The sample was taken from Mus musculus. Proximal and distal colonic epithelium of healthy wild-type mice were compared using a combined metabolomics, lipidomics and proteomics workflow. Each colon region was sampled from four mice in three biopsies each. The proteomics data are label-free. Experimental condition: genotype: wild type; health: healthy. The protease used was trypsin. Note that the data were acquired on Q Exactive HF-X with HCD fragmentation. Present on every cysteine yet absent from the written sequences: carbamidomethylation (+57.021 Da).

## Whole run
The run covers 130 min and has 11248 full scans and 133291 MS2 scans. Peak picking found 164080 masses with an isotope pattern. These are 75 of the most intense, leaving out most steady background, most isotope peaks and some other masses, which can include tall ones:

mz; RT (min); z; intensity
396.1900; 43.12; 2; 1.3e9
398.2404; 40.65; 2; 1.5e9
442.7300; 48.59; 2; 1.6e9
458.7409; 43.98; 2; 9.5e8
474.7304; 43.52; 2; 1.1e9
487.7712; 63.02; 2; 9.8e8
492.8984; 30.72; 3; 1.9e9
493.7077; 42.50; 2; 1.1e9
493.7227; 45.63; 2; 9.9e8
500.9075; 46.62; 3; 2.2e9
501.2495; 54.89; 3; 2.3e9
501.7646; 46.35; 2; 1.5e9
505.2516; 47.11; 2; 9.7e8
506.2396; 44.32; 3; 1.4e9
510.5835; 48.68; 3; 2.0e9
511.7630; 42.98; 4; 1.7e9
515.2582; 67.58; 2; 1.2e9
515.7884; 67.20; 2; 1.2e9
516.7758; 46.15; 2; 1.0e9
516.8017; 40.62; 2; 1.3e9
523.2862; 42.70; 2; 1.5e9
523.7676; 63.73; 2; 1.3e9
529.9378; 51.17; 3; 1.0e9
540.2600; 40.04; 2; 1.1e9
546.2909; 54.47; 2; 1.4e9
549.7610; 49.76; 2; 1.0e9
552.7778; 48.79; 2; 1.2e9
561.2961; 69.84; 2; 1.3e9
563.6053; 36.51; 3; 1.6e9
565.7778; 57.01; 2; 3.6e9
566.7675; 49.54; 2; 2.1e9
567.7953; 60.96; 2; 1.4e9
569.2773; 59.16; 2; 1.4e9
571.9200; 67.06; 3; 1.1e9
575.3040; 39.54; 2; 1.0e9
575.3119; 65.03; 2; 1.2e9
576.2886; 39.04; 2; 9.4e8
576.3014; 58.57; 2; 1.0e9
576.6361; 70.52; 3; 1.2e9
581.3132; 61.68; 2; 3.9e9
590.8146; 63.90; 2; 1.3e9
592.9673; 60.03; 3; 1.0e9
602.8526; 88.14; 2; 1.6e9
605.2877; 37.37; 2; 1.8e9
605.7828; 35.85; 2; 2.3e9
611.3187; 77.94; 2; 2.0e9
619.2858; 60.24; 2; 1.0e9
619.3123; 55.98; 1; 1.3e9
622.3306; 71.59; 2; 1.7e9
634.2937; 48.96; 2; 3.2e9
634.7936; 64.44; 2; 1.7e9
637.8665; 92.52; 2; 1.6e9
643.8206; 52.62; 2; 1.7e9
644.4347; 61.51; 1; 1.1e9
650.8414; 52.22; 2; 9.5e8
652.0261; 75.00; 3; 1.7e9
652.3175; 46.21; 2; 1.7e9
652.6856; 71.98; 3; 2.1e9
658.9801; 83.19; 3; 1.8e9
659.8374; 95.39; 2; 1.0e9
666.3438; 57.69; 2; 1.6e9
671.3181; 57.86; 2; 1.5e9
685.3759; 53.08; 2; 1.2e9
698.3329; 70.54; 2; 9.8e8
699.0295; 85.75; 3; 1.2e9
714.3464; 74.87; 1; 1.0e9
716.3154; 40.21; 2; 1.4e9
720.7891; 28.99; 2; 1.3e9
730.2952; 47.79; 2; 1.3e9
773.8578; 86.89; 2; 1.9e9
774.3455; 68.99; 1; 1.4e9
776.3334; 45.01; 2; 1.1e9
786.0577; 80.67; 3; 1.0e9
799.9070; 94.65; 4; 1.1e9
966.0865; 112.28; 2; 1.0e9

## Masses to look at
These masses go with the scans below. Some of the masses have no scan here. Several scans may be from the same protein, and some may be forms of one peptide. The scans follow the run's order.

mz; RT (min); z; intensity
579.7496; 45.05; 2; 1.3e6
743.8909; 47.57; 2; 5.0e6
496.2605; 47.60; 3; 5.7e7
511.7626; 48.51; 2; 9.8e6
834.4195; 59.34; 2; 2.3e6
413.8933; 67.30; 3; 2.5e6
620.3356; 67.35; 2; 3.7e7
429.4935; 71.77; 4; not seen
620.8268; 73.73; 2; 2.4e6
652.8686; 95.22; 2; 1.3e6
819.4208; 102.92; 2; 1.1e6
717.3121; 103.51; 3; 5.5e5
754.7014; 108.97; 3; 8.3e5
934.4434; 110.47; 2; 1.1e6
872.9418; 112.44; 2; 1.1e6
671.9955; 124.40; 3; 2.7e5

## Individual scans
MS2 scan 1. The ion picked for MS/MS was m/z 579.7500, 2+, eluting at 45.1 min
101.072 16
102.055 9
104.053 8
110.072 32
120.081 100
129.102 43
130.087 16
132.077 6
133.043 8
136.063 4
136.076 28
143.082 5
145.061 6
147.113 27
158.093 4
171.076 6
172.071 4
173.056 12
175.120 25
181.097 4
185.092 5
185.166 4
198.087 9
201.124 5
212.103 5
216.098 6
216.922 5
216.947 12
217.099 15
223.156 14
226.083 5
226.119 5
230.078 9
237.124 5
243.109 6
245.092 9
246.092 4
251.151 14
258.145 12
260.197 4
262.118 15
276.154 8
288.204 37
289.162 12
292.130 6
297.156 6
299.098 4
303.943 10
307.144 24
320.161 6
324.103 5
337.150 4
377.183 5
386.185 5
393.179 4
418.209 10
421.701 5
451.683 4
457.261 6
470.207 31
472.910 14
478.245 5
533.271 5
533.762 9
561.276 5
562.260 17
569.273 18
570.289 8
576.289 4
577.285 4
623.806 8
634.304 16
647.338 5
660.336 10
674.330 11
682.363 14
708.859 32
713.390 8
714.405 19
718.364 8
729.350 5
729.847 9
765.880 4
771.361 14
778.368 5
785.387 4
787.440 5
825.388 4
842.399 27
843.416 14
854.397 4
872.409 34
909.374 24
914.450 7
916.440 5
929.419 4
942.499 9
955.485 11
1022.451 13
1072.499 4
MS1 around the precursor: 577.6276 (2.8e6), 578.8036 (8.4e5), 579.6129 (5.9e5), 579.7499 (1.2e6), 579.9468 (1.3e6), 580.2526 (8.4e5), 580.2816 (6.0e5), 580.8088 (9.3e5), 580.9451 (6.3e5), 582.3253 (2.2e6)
Labelled peaks: 129.102 -> y1-H2O, 130.087 -> y1-NH3, 133.043 -> immonium C(cam), 136.076 -> immonium Y, 145.061 -> a2, 147.113 -> y1, 173.056 -> b2, 230.078 -> b3, 299.098 -> b4-H2O, 307.144 -> y2, 421.701 -> y6²⁺, 470.207 -> y3, 569.273 -> y4, 682.363 -> y5, 842.399 -> y6, 929.419 -> y7
Proposed sequence: DGGSCLVYCK
Assignment confidence: 99%
From: Dual specificity phosphatase 28 (Dusp28, Q8BTR5)
Apparently also in the isolation window: FNQTYQLAHGTAEEK (3+), giving 262.118 -> b2, 276.154 -> y2, 577.285 -> y5, 634.304 -> y6, 771.361 -> y7, 955.485 -> y9

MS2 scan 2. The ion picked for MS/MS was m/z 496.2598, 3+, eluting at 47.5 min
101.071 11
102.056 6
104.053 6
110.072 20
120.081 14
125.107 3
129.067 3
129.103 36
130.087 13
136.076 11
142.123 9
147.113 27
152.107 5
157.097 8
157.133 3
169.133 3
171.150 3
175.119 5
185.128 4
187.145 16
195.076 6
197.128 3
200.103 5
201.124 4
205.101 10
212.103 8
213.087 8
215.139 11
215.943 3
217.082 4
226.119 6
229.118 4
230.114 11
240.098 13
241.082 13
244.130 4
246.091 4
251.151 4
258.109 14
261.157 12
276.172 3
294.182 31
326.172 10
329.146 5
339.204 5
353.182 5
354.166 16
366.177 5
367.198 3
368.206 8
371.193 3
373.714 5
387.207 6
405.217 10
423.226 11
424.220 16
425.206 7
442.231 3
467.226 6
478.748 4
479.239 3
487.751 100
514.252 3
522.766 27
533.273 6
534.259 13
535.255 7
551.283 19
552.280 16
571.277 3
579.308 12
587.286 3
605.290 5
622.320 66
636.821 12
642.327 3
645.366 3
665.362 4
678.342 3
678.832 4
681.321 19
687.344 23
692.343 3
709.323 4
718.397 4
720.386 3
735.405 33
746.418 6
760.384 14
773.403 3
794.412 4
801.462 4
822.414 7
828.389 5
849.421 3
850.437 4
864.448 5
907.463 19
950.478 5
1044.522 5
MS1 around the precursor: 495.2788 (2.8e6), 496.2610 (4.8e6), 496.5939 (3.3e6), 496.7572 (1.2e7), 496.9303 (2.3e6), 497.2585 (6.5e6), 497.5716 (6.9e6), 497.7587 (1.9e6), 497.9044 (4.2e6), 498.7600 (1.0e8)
Labelled peaks: 101.071 -> immonium Q, 110.072 -> immonium H, 129.103 -> y1-H2O, 130.087 -> y1-NH3, 136.076 -> immonium Y, 147.113 -> y1, 187.145 -> a2, 197.128 -> b2-H2O, 215.139 -> b2, 244.130 -> y2-NH3, 261.157 -> y2, 366.177 -> internal DIH, 405.217 -> internal LQY, 424.220 -> y3, 467.226 -> internal TDIH, 514.252 -> y9-NH3²⁺, 522.766 -> y9²⁺, 535.255 -> y4-NH3, 552.280 -> y4, 579.308 -> y10²⁺, 636.821 -> y11²⁺, 665.362 -> y5, 678.342 -> y12-H2O²⁺, 678.832 -> y12-NH3²⁺, 687.344 -> y12²⁺, 794.412 -> a8, 822.414 -> b8, 850.437 -> y7, 907.463 -> y8, 1044.522 -> y9
Proposed sequence: LTDIHGNALQYNK
Assignment confidence: 99%
From: 3'(2'),5'-bisphosphate nucleotidase 1 (Bpnt1, Q9Z0S1)
Apparently also in the isolation window: QEIAQEFK (2+), giving 258.109 -> b2, 294.182 -> y2, 371.193 -> b3, 423.226 -> y3, 442.231 -> b4, 551.283 -> y4, 622.320 -> y5, 735.405 -> y6, 864.448 -> y7

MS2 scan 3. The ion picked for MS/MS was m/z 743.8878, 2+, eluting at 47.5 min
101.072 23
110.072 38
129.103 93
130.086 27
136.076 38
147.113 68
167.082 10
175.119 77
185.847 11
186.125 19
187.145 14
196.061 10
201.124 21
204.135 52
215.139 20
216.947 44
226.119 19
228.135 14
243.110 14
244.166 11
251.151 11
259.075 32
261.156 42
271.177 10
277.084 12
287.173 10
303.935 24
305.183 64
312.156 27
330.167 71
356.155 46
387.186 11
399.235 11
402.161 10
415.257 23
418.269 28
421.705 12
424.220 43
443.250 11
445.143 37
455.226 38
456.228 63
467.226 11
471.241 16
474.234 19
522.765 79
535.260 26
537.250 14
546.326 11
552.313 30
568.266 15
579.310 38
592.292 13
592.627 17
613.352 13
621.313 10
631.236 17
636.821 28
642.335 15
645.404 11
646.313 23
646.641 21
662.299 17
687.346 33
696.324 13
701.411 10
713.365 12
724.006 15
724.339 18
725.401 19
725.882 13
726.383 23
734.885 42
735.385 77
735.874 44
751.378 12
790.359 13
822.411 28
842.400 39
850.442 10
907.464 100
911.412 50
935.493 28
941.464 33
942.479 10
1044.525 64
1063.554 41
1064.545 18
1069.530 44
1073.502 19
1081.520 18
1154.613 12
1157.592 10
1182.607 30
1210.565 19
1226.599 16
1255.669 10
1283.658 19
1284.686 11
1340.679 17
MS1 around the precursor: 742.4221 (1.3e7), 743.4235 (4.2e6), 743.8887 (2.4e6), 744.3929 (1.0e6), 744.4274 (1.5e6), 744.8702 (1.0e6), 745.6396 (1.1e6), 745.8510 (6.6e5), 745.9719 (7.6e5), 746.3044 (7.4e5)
Same neutral mass as scan 2, at another charge and at about the same time. Recurring here: scan 2's y3, y7, y8, y9, y9²⁺, y10²⁺, y11²⁺ and y12²⁺.
Labelled peaks: 101.072 -> immonium Q, 110.072 -> immonium H, 129.103 -> y1-H2O, 130.086 -> y1-NH3, 136.076 -> immonium Y, 147.113 -> y1, 187.145 -> a2, 215.139 -> b2, 243.110 -> internal GNA, 261.156 -> y2, 312.156 -> b3-H2O, 330.167 -> b3, 415.257 -> a4, 424.220 -> y3, 443.250 -> b4, 467.226 -> internal TDIH, 522.765 -> y9²⁺, 579.310 -> y10²⁺, 636.821 -> y11²⁺, 687.346 -> y12²⁺, 734.885 -> prec-H2O²⁺, 751.378 -> b7, 822.411 -> b8, 850.442 -> y7, 907.464 -> y8, 935.493 -> b9, 1044.525 -> y9, 1063.554 -> b10
Proposed sequence: LTDIHGNALQYNK
Assignment confidence: 99%
From: 3'(2'),5'-bisphosphate nucleotidase 1 (Bpnt1, Q9Z0S1)

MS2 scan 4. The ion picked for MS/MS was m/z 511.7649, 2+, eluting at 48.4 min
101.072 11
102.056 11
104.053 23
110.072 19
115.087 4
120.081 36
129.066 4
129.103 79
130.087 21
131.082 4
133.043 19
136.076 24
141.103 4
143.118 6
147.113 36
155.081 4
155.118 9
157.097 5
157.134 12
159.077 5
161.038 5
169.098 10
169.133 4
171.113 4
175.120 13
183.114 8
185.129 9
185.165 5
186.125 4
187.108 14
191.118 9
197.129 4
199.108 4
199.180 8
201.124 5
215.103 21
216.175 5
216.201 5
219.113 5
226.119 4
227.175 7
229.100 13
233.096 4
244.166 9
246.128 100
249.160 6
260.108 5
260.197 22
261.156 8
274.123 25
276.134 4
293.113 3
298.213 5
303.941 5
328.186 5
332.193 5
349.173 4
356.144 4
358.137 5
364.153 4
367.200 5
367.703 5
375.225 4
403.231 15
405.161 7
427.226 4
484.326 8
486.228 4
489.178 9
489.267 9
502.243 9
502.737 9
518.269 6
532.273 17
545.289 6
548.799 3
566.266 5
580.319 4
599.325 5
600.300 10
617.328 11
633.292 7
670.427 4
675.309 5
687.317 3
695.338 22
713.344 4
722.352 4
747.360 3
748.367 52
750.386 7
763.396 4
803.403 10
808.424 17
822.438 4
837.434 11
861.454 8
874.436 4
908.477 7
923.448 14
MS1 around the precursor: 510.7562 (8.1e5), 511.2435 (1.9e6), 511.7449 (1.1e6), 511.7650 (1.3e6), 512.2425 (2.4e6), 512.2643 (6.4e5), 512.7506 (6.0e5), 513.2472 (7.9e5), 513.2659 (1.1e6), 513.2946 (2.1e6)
Labelled peaks: 102.056 -> immonium E, 129.103 -> y1-H2O, 130.087 -> y1-NH3, 136.076 -> immonium Y, 147.113 -> y1, 187.108 -> a2, 215.103 -> b2, 261.156 -> y2, 328.186 -> b3, 332.193 -> y3, 364.153 -> internal YEA, 403.231 -> y4, 532.273 -> y5, 695.338 -> y6, 808.424 -> y7, 923.448 -> y8
Proposed sequence: VDLYEAANK
Assignment confidence: 90%
From: Prostaglandin E synthase 2 (Ptges2, Q8BWM0)

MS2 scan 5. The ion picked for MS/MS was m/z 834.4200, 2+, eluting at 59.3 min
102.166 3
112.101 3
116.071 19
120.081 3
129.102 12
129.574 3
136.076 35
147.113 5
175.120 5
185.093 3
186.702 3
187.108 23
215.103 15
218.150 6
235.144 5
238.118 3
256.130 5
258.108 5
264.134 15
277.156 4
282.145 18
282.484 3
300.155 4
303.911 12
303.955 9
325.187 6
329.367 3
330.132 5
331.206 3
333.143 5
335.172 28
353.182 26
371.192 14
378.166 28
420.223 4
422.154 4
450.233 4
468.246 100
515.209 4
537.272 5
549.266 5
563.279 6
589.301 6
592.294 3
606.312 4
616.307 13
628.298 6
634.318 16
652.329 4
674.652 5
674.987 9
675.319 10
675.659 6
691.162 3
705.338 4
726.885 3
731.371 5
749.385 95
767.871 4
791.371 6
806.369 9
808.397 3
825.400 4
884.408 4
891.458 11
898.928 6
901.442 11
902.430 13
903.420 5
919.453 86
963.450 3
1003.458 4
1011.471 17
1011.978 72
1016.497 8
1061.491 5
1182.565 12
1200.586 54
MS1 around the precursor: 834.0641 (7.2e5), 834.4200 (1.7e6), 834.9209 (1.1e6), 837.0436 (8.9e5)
Labelled peaks: 116.071 -> y1, 136.076 -> immonium Y, 185.093 -> internal PS, 187.108 -> y2, 256.130 -> y3-H2O, 258.108 -> internal QE, 264.134 -> internal PPS-H2O, 282.145 -> internal PPS, 353.182 -> y4-H2O, 371.192 -> y4, 420.223 -> b3, 450.233 -> y5-H2O, 468.246 -> y5, 515.209 -> internal QEQE, 537.272 -> y6-H2O, 549.266 -> b4, 563.279 -> internal PPSPPS, 592.294 -> b10-NH3²⁺, 634.318 -> y7-H2O, 652.329 -> y7, 731.371 -> y8-H2O, 749.385 -> y8, 767.871 -> b14-H2O²⁺, 806.369 -> b6, 825.400 -> prec-H2O²⁺, 891.458 -> a7, 901.442 -> b7-H2O, 902.430 -> b7-NH3, 919.453 -> b7, 1016.497 -> b8, 1182.565 -> b10-H2O, 1200.586 -> b10
Proposed sequence: KYQEQELPPSPPSAP
Assignment confidence: 99%
From: Ras-related protein R-Ras (Rras, P10833)

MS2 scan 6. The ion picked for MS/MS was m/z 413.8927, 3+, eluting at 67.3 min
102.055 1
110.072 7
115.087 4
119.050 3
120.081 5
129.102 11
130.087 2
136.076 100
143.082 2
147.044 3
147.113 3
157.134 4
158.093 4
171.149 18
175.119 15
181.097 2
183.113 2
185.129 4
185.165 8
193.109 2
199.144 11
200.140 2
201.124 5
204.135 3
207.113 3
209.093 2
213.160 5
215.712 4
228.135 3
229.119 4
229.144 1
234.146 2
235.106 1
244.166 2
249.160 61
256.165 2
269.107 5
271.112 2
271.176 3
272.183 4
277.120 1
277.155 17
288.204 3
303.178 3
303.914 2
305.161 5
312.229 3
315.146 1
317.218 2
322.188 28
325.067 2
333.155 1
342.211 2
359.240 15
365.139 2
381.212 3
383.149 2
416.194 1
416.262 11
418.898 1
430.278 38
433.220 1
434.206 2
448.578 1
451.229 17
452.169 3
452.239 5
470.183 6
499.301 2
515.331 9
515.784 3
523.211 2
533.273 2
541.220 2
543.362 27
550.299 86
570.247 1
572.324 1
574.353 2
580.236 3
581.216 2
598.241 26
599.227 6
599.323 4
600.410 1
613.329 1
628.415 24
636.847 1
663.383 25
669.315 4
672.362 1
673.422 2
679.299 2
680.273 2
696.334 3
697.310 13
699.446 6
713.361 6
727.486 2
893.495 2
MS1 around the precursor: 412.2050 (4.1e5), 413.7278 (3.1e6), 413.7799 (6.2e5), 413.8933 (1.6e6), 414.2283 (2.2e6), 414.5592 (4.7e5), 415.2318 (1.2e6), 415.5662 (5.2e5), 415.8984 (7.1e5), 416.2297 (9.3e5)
Labelled peaks: 110.072 -> immonium H, 158.093 -> y1-NH3, 175.119 -> y1, 228.135 -> internal AGV, 256.165 -> internal LAA, 269.107 -> b2, 271.112 -> b5²⁺, 271.176 -> y2-NH3, 272.183 -> y5²⁺, 288.204 -> y2, 342.211 -> y3-NH3, 359.240 -> y3, 365.139 -> b3-H2O, 383.149 -> b3, 430.278 -> y4, 452.169 -> b4-H2O, 470.183 -> b4, 523.211 -> b5-H2O, 541.220 -> b5, 543.362 -> y5, 570.247 -> a6, 580.236 -> b6-H2O, 581.216 -> b6-NH3, 598.241 -> b6, 669.315 -> a7, 679.299 -> b7-H2O, 697.310 -> b7, 699.446 -> y7
Proposed sequence: HMNSAGVLAALR
Assignment confidence: 99%
From: 3'(2'),5'-bisphosphate nucleotidase 1 (Bpnt1, Q9Z0S1)

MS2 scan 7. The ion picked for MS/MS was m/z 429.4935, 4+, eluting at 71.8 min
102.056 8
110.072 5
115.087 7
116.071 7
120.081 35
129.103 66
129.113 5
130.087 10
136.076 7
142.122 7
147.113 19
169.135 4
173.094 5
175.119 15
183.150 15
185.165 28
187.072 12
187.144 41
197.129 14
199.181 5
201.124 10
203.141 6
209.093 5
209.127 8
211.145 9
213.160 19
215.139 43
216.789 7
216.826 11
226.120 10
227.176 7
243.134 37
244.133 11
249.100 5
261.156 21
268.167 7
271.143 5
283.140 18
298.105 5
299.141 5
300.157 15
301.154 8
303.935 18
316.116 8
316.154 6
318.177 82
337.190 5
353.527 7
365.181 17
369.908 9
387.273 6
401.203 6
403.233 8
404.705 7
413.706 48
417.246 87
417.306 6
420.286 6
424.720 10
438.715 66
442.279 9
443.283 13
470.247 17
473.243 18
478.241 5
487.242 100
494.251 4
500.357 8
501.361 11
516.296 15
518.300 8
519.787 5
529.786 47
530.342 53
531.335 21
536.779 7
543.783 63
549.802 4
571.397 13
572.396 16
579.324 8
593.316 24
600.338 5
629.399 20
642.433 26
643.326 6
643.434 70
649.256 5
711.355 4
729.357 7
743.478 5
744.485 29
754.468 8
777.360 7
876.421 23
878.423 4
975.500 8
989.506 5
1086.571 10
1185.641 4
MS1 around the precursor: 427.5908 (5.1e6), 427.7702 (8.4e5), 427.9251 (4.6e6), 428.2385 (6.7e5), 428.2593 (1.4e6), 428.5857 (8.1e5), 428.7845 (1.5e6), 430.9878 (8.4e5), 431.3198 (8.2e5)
Labelled peaks: 120.081 -> immonium F, 129.103 -> y1-H2O, 129.113 -> immonium R, 130.087 -> y1-NH3, 147.113 -> y1, 209.127 -> y4²⁺, 211.145 -> b2-NH3, 244.133 -> y2-NH3, 261.156 -> y2, 271.143 -> internal VGN, 301.154 -> y3-NH3, 318.177 -> y3, 365.181 -> b6²⁺, 417.246 -> y4, 438.715 -> b7²⁺, 473.243 -> internal DFPI, 478.241 -> b8-H2O²⁺, 487.242 -> b8²⁺, 543.783 -> b9²⁺, 593.316 -> b10²⁺, 629.399 -> y6, 729.357 -> b6, 876.421 -> b7
Proposed sequence: VKDRDDFPIVLVGNK
Assignment confidence: 99%
From: Ras-related protein R-Ras (Rras, P10833)

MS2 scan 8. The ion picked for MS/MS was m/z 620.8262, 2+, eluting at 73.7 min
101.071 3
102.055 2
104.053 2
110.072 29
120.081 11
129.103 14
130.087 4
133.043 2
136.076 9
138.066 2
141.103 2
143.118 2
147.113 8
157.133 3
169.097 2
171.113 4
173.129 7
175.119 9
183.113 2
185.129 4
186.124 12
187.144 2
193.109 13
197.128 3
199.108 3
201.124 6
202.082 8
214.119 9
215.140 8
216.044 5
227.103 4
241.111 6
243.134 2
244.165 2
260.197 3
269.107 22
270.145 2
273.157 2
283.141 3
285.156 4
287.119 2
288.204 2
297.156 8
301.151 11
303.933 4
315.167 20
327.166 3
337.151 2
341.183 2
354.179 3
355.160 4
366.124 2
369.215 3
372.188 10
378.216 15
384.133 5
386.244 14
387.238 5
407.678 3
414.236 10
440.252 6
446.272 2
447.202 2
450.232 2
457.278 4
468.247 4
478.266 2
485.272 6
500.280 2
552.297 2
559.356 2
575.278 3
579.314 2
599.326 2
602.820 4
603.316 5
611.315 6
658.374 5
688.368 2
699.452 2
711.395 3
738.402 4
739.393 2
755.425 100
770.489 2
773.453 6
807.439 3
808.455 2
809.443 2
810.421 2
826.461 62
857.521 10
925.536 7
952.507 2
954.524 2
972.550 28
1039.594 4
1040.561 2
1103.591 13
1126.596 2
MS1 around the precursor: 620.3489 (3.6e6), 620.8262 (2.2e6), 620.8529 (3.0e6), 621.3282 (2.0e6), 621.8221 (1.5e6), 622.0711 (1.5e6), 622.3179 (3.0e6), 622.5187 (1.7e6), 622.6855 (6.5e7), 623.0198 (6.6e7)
Against scan 6, the neutral mass is about 0.98 Da heavier. The peaks in common include scan 6's b2, y1, y2 and y7. Shifted by that mass: that scan's b3 to 384.133.
Labelled peaks: 104.053 -> immonium M, 110.072 -> immonium H, 175.119 -> y1, 241.111 -> a2, 269.107 -> b2, 288.204 -> y2, 315.167 -> internal SAGV, 366.124 -> b3-H2O, 384.133 -> b3, 478.266 -> y10-NH3²⁺, 552.297 -> y11²⁺, 699.452 -> y7, 770.489 -> y8, 857.521 -> y9, 972.550 -> y10, 1103.591 -> y11
Proposed sequence: HMN(+0.98)SAGVLAALR
Assignment confidence: 99%
From: 3'(2'),5'-bisphosphate nucleotidase 1 (Bpnt1, Q9Z0S1)

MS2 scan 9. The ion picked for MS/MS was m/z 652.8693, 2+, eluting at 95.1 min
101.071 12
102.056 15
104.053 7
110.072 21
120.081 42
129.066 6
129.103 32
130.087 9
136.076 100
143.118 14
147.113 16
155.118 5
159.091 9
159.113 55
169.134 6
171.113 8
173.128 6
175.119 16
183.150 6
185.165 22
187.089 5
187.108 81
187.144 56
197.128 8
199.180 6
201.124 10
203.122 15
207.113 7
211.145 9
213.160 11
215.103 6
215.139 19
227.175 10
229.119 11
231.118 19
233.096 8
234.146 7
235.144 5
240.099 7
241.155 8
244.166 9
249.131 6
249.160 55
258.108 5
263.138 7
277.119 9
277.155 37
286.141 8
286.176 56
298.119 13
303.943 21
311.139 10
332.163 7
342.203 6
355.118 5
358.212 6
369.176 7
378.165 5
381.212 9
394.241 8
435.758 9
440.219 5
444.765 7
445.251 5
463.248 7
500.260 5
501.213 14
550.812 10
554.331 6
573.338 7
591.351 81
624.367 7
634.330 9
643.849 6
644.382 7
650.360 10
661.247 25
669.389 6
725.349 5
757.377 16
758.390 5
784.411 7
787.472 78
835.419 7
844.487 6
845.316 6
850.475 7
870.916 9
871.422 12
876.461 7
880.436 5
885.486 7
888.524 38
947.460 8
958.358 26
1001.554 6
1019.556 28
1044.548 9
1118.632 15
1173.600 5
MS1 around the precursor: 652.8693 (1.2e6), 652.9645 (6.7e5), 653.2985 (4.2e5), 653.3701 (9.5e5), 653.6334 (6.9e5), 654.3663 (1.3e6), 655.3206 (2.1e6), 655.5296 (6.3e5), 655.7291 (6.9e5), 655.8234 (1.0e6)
Labelled peaks: 104.053 -> immonium M, 120.081 -> immonium F, 129.103 -> y1-H2O, 130.087 -> y1-NH3, 147.113 -> y1, 159.113 -> a2, 187.108 -> b2, 234.146 -> y2, 286.176 -> b3, 332.163 -> internal VMT, 358.212 -> internal PLF, 381.212 -> y3, 394.241 -> y7²⁺, 435.758 -> y8-H2O²⁺, 444.765 -> y8²⁺, 500.260 -> b5-H2O, 550.812 -> y10-H2O²⁺, 554.331 -> internal PVPLF, 573.338 -> y5-H2O, 591.351 -> y5, 787.472 -> y7, 888.524 -> y8, 1001.554 -> y9-H2O, 1019.556 -> y9, 1118.632 -> y10
Proposed sequence: SVVMTPVPLFSK
Assignment confidence: 99%
From: Cyclin-G-associated kinase (Gak, Q99KY4)

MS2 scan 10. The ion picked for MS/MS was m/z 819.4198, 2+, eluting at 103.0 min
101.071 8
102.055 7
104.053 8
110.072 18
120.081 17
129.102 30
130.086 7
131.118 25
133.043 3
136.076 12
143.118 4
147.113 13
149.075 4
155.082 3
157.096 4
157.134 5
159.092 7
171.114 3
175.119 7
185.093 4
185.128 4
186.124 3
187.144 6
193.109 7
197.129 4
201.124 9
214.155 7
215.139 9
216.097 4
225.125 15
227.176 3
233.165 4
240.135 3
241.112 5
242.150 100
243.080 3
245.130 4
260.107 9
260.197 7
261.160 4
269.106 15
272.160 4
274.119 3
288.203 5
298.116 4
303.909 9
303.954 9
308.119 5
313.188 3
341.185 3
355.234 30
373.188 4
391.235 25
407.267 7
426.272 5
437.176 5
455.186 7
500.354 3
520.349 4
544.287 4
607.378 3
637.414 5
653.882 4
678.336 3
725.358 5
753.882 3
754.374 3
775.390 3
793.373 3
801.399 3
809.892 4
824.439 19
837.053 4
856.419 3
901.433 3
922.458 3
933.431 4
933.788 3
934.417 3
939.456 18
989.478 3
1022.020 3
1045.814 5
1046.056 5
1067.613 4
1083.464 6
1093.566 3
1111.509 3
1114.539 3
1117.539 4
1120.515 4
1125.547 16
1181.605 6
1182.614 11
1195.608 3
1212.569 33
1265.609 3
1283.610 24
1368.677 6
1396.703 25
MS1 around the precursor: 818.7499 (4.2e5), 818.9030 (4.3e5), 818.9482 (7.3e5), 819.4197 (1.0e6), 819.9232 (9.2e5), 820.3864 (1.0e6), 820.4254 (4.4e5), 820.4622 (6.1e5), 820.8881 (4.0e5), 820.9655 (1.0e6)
Labelled peaks: 101.071 -> immonium Q, 120.081 -> immonium F, 129.102 -> y1-H2O, 130.086 -> y1-NH3, 133.043 -> immonium C(cam), 147.113 -> y1, 157.134 -> internal LA-CO, 159.092 -> immonium W, 185.128 -> internal LA, 201.124 -> internal SL, 214.155 -> a2, 225.125 -> b2-NH3, 233.165 -> internal LF-CO, 242.150 -> b2, 260.197 -> y2, 261.160 -> internal LF, 272.160 -> internal LAS, 274.119 -> internal SW, 313.188 -> internal QLA, 355.234 -> b3, 407.267 -> y3, 426.272 -> b4, 520.349 -> y4, 607.378 -> y5, 753.882 -> y13-H2O²⁺, 754.374 -> y13-NH3²⁺, 824.439 -> y7, 939.456 -> y8, 1125.547 -> y9, 1212.569 -> y10, 1265.609 -> y11-H2O, 1283.610 -> y11, 1396.703 -> y12
Proposed sequence: LQLASWDGCSLFIK
Assignment confidence: 99%
From: Unconventional myosin-VIIb (Myo7b, Q99MZ6)

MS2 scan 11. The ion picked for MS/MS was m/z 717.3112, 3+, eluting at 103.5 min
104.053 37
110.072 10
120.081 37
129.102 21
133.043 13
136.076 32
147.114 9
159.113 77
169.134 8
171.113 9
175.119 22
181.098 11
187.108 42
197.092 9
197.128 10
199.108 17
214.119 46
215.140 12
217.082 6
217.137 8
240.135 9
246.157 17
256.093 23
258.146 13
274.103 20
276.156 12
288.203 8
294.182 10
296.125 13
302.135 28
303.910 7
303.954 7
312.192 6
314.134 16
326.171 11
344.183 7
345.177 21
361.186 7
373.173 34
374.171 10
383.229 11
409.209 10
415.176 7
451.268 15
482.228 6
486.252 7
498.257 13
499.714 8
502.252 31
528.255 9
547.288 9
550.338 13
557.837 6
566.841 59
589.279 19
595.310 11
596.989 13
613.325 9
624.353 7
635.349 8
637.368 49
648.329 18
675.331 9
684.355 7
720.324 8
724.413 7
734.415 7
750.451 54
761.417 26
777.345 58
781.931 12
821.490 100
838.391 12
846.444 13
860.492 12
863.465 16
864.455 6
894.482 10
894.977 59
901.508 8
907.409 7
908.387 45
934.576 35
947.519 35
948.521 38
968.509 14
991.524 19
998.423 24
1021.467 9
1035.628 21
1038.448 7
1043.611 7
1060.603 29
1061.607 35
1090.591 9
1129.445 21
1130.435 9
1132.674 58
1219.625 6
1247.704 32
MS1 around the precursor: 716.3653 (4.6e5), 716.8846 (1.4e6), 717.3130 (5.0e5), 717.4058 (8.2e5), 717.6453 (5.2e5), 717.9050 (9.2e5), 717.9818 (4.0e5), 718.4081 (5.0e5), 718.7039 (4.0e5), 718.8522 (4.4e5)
Labelled peaks: 104.053 -> immonium M, 110.072 -> immonium H, 120.081 -> immonium F, 129.102 -> y1-H2O, 133.043 -> immonium C(cam), 136.076 -> immonium Y, 147.114 -> y1, 258.146 -> y2-H2O, 276.156 -> y2, 296.125 -> internal SPE-H2O, 314.134 -> internal SPE, 415.176 -> b3, 499.714 -> b7²⁺, 502.252 -> y4, 528.255 -> b4, 589.279 -> y5, 675.331 -> b5, 720.324 -> y6, 777.345 -> y7, 838.391 -> b6, 908.387 -> y8, 998.423 -> b7, 1021.467 -> y9
Proposed sequence: NYHIFYCMLMGMSPEEK
Assignment confidence: 99%
From: Unconventional myosin-VIIb (Myo7b, Q99MZ6)
Apparently also in the isolation window: DTGVISVLTSGLDR (2+), giving 175.119 -> y1, 217.082 -> b2, 274.103 -> b3, 373.173 -> b4, 547.288 -> y5, 648.329 -> y6, 761.417 -> y7, 947.519 -> y9, 1060.603 -> y10

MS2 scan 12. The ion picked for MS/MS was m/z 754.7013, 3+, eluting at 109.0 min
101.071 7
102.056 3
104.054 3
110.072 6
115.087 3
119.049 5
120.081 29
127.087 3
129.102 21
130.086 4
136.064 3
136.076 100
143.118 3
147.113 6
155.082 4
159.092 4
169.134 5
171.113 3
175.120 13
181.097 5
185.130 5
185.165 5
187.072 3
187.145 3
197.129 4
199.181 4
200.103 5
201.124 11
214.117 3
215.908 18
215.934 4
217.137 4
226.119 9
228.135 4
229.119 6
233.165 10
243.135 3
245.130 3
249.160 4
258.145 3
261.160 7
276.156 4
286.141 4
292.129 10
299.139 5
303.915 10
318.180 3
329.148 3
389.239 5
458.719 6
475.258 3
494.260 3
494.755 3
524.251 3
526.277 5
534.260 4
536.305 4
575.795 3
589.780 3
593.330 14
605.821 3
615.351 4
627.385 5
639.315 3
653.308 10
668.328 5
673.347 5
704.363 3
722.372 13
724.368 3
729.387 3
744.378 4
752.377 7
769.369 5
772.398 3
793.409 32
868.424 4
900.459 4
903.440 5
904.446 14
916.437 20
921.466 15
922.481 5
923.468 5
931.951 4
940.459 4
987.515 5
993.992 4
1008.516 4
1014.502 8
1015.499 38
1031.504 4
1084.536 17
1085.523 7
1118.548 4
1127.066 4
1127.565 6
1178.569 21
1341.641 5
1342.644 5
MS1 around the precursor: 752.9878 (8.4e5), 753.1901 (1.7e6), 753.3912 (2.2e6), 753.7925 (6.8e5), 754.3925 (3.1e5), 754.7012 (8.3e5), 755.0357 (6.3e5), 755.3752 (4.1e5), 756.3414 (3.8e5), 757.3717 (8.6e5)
Labelled peaks: 101.071 -> immonium Q, 102.056 -> immonium E, 110.072 -> immonium H, 120.081 -> immonium F, 129.102 -> y1-H2O, 130.086 -> y1-NH3, 136.076 -> immonium Y, 143.118 -> internal GI-CO, 147.113 -> y1, 171.113 -> internal GI, 185.130 -> internal IA, 187.072 -> internal EG, 200.103 -> internal QA, 233.165 -> internal FL-CO, 243.135 -> internal LE, 258.145 -> y2-H2O, 261.160 -> internal FL, 276.156 -> y2, 292.129 -> internal YQ, 318.180 -> b3, 329.148 -> internal QAE, 389.239 -> y3, 458.719 -> b9²⁺, 526.277 -> b5, 534.260 -> y9-NH3²⁺, 536.305 -> y4, 589.780 -> b11²⁺, 593.330 -> y5, 673.347 -> b6, 704.363 -> y6-H2O, 722.372 -> y6, 744.378 -> b7, 793.409 -> y7, 904.446 -> y8-NH3, 916.437 -> b9, 921.466 -> y8, 1015.499 -> b10, 1084.536 -> y9, 1178.569 -> b11, 1341.641 -> b12, 1342.644 -> b12 M+1
Proposed sequence: FGIAHFAGDVYYQAEGFLEK
Assignment confidence: 99%
From: Unconventional myosin-VIIb (Myo7b, Q99MZ6)

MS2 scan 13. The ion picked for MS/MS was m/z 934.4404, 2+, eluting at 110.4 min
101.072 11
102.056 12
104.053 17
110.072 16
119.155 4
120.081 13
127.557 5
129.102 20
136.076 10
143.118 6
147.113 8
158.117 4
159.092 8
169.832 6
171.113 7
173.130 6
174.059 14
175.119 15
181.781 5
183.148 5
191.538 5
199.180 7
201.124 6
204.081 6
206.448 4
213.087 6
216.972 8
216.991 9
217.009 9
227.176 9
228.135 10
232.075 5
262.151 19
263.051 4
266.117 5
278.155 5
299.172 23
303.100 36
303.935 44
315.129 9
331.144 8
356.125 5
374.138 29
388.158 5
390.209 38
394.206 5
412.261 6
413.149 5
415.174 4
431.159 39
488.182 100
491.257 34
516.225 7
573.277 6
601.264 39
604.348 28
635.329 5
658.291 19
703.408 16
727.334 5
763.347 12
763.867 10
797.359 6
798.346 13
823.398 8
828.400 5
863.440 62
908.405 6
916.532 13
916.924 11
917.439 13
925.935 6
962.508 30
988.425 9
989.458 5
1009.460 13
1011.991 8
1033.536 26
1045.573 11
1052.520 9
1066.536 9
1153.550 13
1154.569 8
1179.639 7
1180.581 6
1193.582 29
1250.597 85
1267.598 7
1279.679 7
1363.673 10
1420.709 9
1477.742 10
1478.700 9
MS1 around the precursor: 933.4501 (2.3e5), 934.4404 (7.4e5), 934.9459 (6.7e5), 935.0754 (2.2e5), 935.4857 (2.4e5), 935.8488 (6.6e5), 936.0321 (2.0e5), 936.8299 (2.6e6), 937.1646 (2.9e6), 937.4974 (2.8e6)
Labelled peaks: 102.056 -> immonium E, 104.053 -> immonium M, 175.119 -> y1, 228.135 -> internal GLG, 262.151 -> y2, 331.144 -> internal LGC, 390.209 -> y4, 491.257 -> y5, 604.348 -> y6, 703.408 -> y7, 863.440 -> y8, 962.508 -> y9, 1033.536 -> y10, 1193.582 -> y11, 1250.597 -> y12, 1363.673 -> y13, 1420.709 -> y14
Proposed sequence: MEADGLGCAVCVLTGASR at M+1
Assignment confidence: 90%
From: Sepiapterin reductase (Spr, Q64105)

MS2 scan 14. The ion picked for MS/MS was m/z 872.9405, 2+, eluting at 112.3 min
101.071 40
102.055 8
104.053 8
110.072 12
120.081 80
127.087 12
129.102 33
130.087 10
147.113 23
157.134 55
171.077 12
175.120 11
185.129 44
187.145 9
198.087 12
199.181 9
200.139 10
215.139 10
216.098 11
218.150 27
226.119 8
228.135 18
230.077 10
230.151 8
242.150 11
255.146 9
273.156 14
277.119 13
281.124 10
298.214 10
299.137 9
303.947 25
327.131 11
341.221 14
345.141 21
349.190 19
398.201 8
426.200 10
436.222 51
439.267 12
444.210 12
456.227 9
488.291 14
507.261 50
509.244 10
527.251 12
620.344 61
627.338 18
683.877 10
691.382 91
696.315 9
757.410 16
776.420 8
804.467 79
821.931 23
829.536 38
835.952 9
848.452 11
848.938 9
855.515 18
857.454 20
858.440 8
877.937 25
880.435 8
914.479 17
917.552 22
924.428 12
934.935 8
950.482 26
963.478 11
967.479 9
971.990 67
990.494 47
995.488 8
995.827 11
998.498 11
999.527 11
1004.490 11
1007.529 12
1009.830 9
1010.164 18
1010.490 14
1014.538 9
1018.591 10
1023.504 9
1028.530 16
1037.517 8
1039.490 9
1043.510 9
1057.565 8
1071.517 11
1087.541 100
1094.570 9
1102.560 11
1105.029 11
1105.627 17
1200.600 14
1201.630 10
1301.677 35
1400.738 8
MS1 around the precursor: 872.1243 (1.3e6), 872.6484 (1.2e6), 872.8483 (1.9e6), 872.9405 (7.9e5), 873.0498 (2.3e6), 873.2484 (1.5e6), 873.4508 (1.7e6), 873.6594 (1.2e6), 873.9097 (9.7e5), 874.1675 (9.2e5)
Labelled peaks: 101.071 -> immonium Q, 102.055 -> a1, 104.053 -> immonium M, 120.081 -> immonium F, 175.120 -> y1, 327.131 -> b4-H2O, 345.141 -> b4, 426.200 -> b5-H2O, 444.210 -> b5, 527.251 -> b6-H2O, 990.494 -> y7, 1087.541 -> y8, 1301.677 -> y10, 1400.738 -> y11
Proposed sequence: EGASVTLPYQVFFMR
Assignment confidence: 90%
From: Unconventional myosin-VIIb (Myo7b, Q99MZ6)

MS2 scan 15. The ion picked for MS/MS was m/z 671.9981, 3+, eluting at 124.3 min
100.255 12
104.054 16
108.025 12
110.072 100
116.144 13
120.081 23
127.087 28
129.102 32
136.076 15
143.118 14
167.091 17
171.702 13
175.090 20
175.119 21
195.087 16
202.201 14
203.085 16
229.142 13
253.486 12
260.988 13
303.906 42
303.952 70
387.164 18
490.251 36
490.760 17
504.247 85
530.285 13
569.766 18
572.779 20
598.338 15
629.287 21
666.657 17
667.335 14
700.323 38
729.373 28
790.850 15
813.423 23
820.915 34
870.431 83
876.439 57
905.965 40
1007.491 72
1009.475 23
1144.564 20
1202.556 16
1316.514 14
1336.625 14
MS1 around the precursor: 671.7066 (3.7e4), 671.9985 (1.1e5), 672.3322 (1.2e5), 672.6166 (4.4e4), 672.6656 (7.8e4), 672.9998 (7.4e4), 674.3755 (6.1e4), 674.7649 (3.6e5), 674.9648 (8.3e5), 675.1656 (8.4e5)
Labelled peaks: 104.054 -> immonium M, 110.072 -> immonium H, 120.081 -> immonium F, 136.076 -> immonium Y, 167.091 -> internal GH-CO, 175.119 -> y1, 195.087 -> internal GH, 387.164 -> b3, 504.247 -> b9²⁺, 569.766 -> b10²⁺, 572.779 -> y8²⁺, 598.338 -> y4, 629.287 -> b5, 700.323 -> b6, 729.373 -> y5, 813.423 -> b7, 870.431 -> b8, 876.439 -> y6, 1007.491 -> b9, 1144.564 -> y8
Proposed sequence: RDDLEALGHMFMYFLR
Assignment confidence: 99%
From: Casein kinase I isoform gamma-2 (Csnk1g2, Q8BVP5) (or a close relative)

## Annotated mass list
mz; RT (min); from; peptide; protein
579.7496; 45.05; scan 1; DGGSCLVYCK; Dusp28
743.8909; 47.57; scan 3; LTDIHGNALQYNK; Bpnt1
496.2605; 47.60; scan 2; LTDIHGNALQYNK; Bpnt1
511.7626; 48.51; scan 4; VDLYEAANK; Ptges2
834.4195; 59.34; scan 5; KYQEQELPPSPPSAP; Rras
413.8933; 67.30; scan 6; HMNSAGVLAALR; Bpnt1
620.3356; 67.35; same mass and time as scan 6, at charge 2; HMNSAGVLAALR; Bpnt1
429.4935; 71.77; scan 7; VKDRDDFPIVLVGNK; Rras
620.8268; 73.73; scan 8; HMN(+0.98)SAGVLAALR; Bpnt1
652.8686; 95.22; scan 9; SVVMTPVPLFSK; Gak
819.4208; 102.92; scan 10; LQLASWDGCSLFIK; Myo7b
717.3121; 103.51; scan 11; NYHIFYCMLMGMSPEEK; Myo7b
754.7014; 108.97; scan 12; FGIAHFAGDVYYQAEGFLEK; Myo7b
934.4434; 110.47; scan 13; MEADGLGCAVCVLTGASR at M+1; Spr
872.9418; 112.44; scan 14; EGASVTLPYQVFFMR; Myo7b
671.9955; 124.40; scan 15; RDDLEALGHMFMYFLR; Csnk1g2 (or a close relative)

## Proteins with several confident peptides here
- Scans 2, 3, 6 and 8: 2 peptides of 3'(2'),5'-bisphosphate nucleotidase 1 (Bpnt1, Q9Z0S1). These scans cover residues 262-274 and 278-289 of its 308 residues.
- Scans 5 and 7: 2 peptides of Ras-related protein R-Ras (Rras, P10833). These scans cover residues 129-143 and 192-206 of its 218 residues.
- Scans 10, 11, 12 and 14: 4 peptides of Unconventional myosin-VIIb (Myo7b, Q99MZ6). These scans cover residues 251-267, 549-568, 1829-1842 and 1875-1889 of its 2113 residues.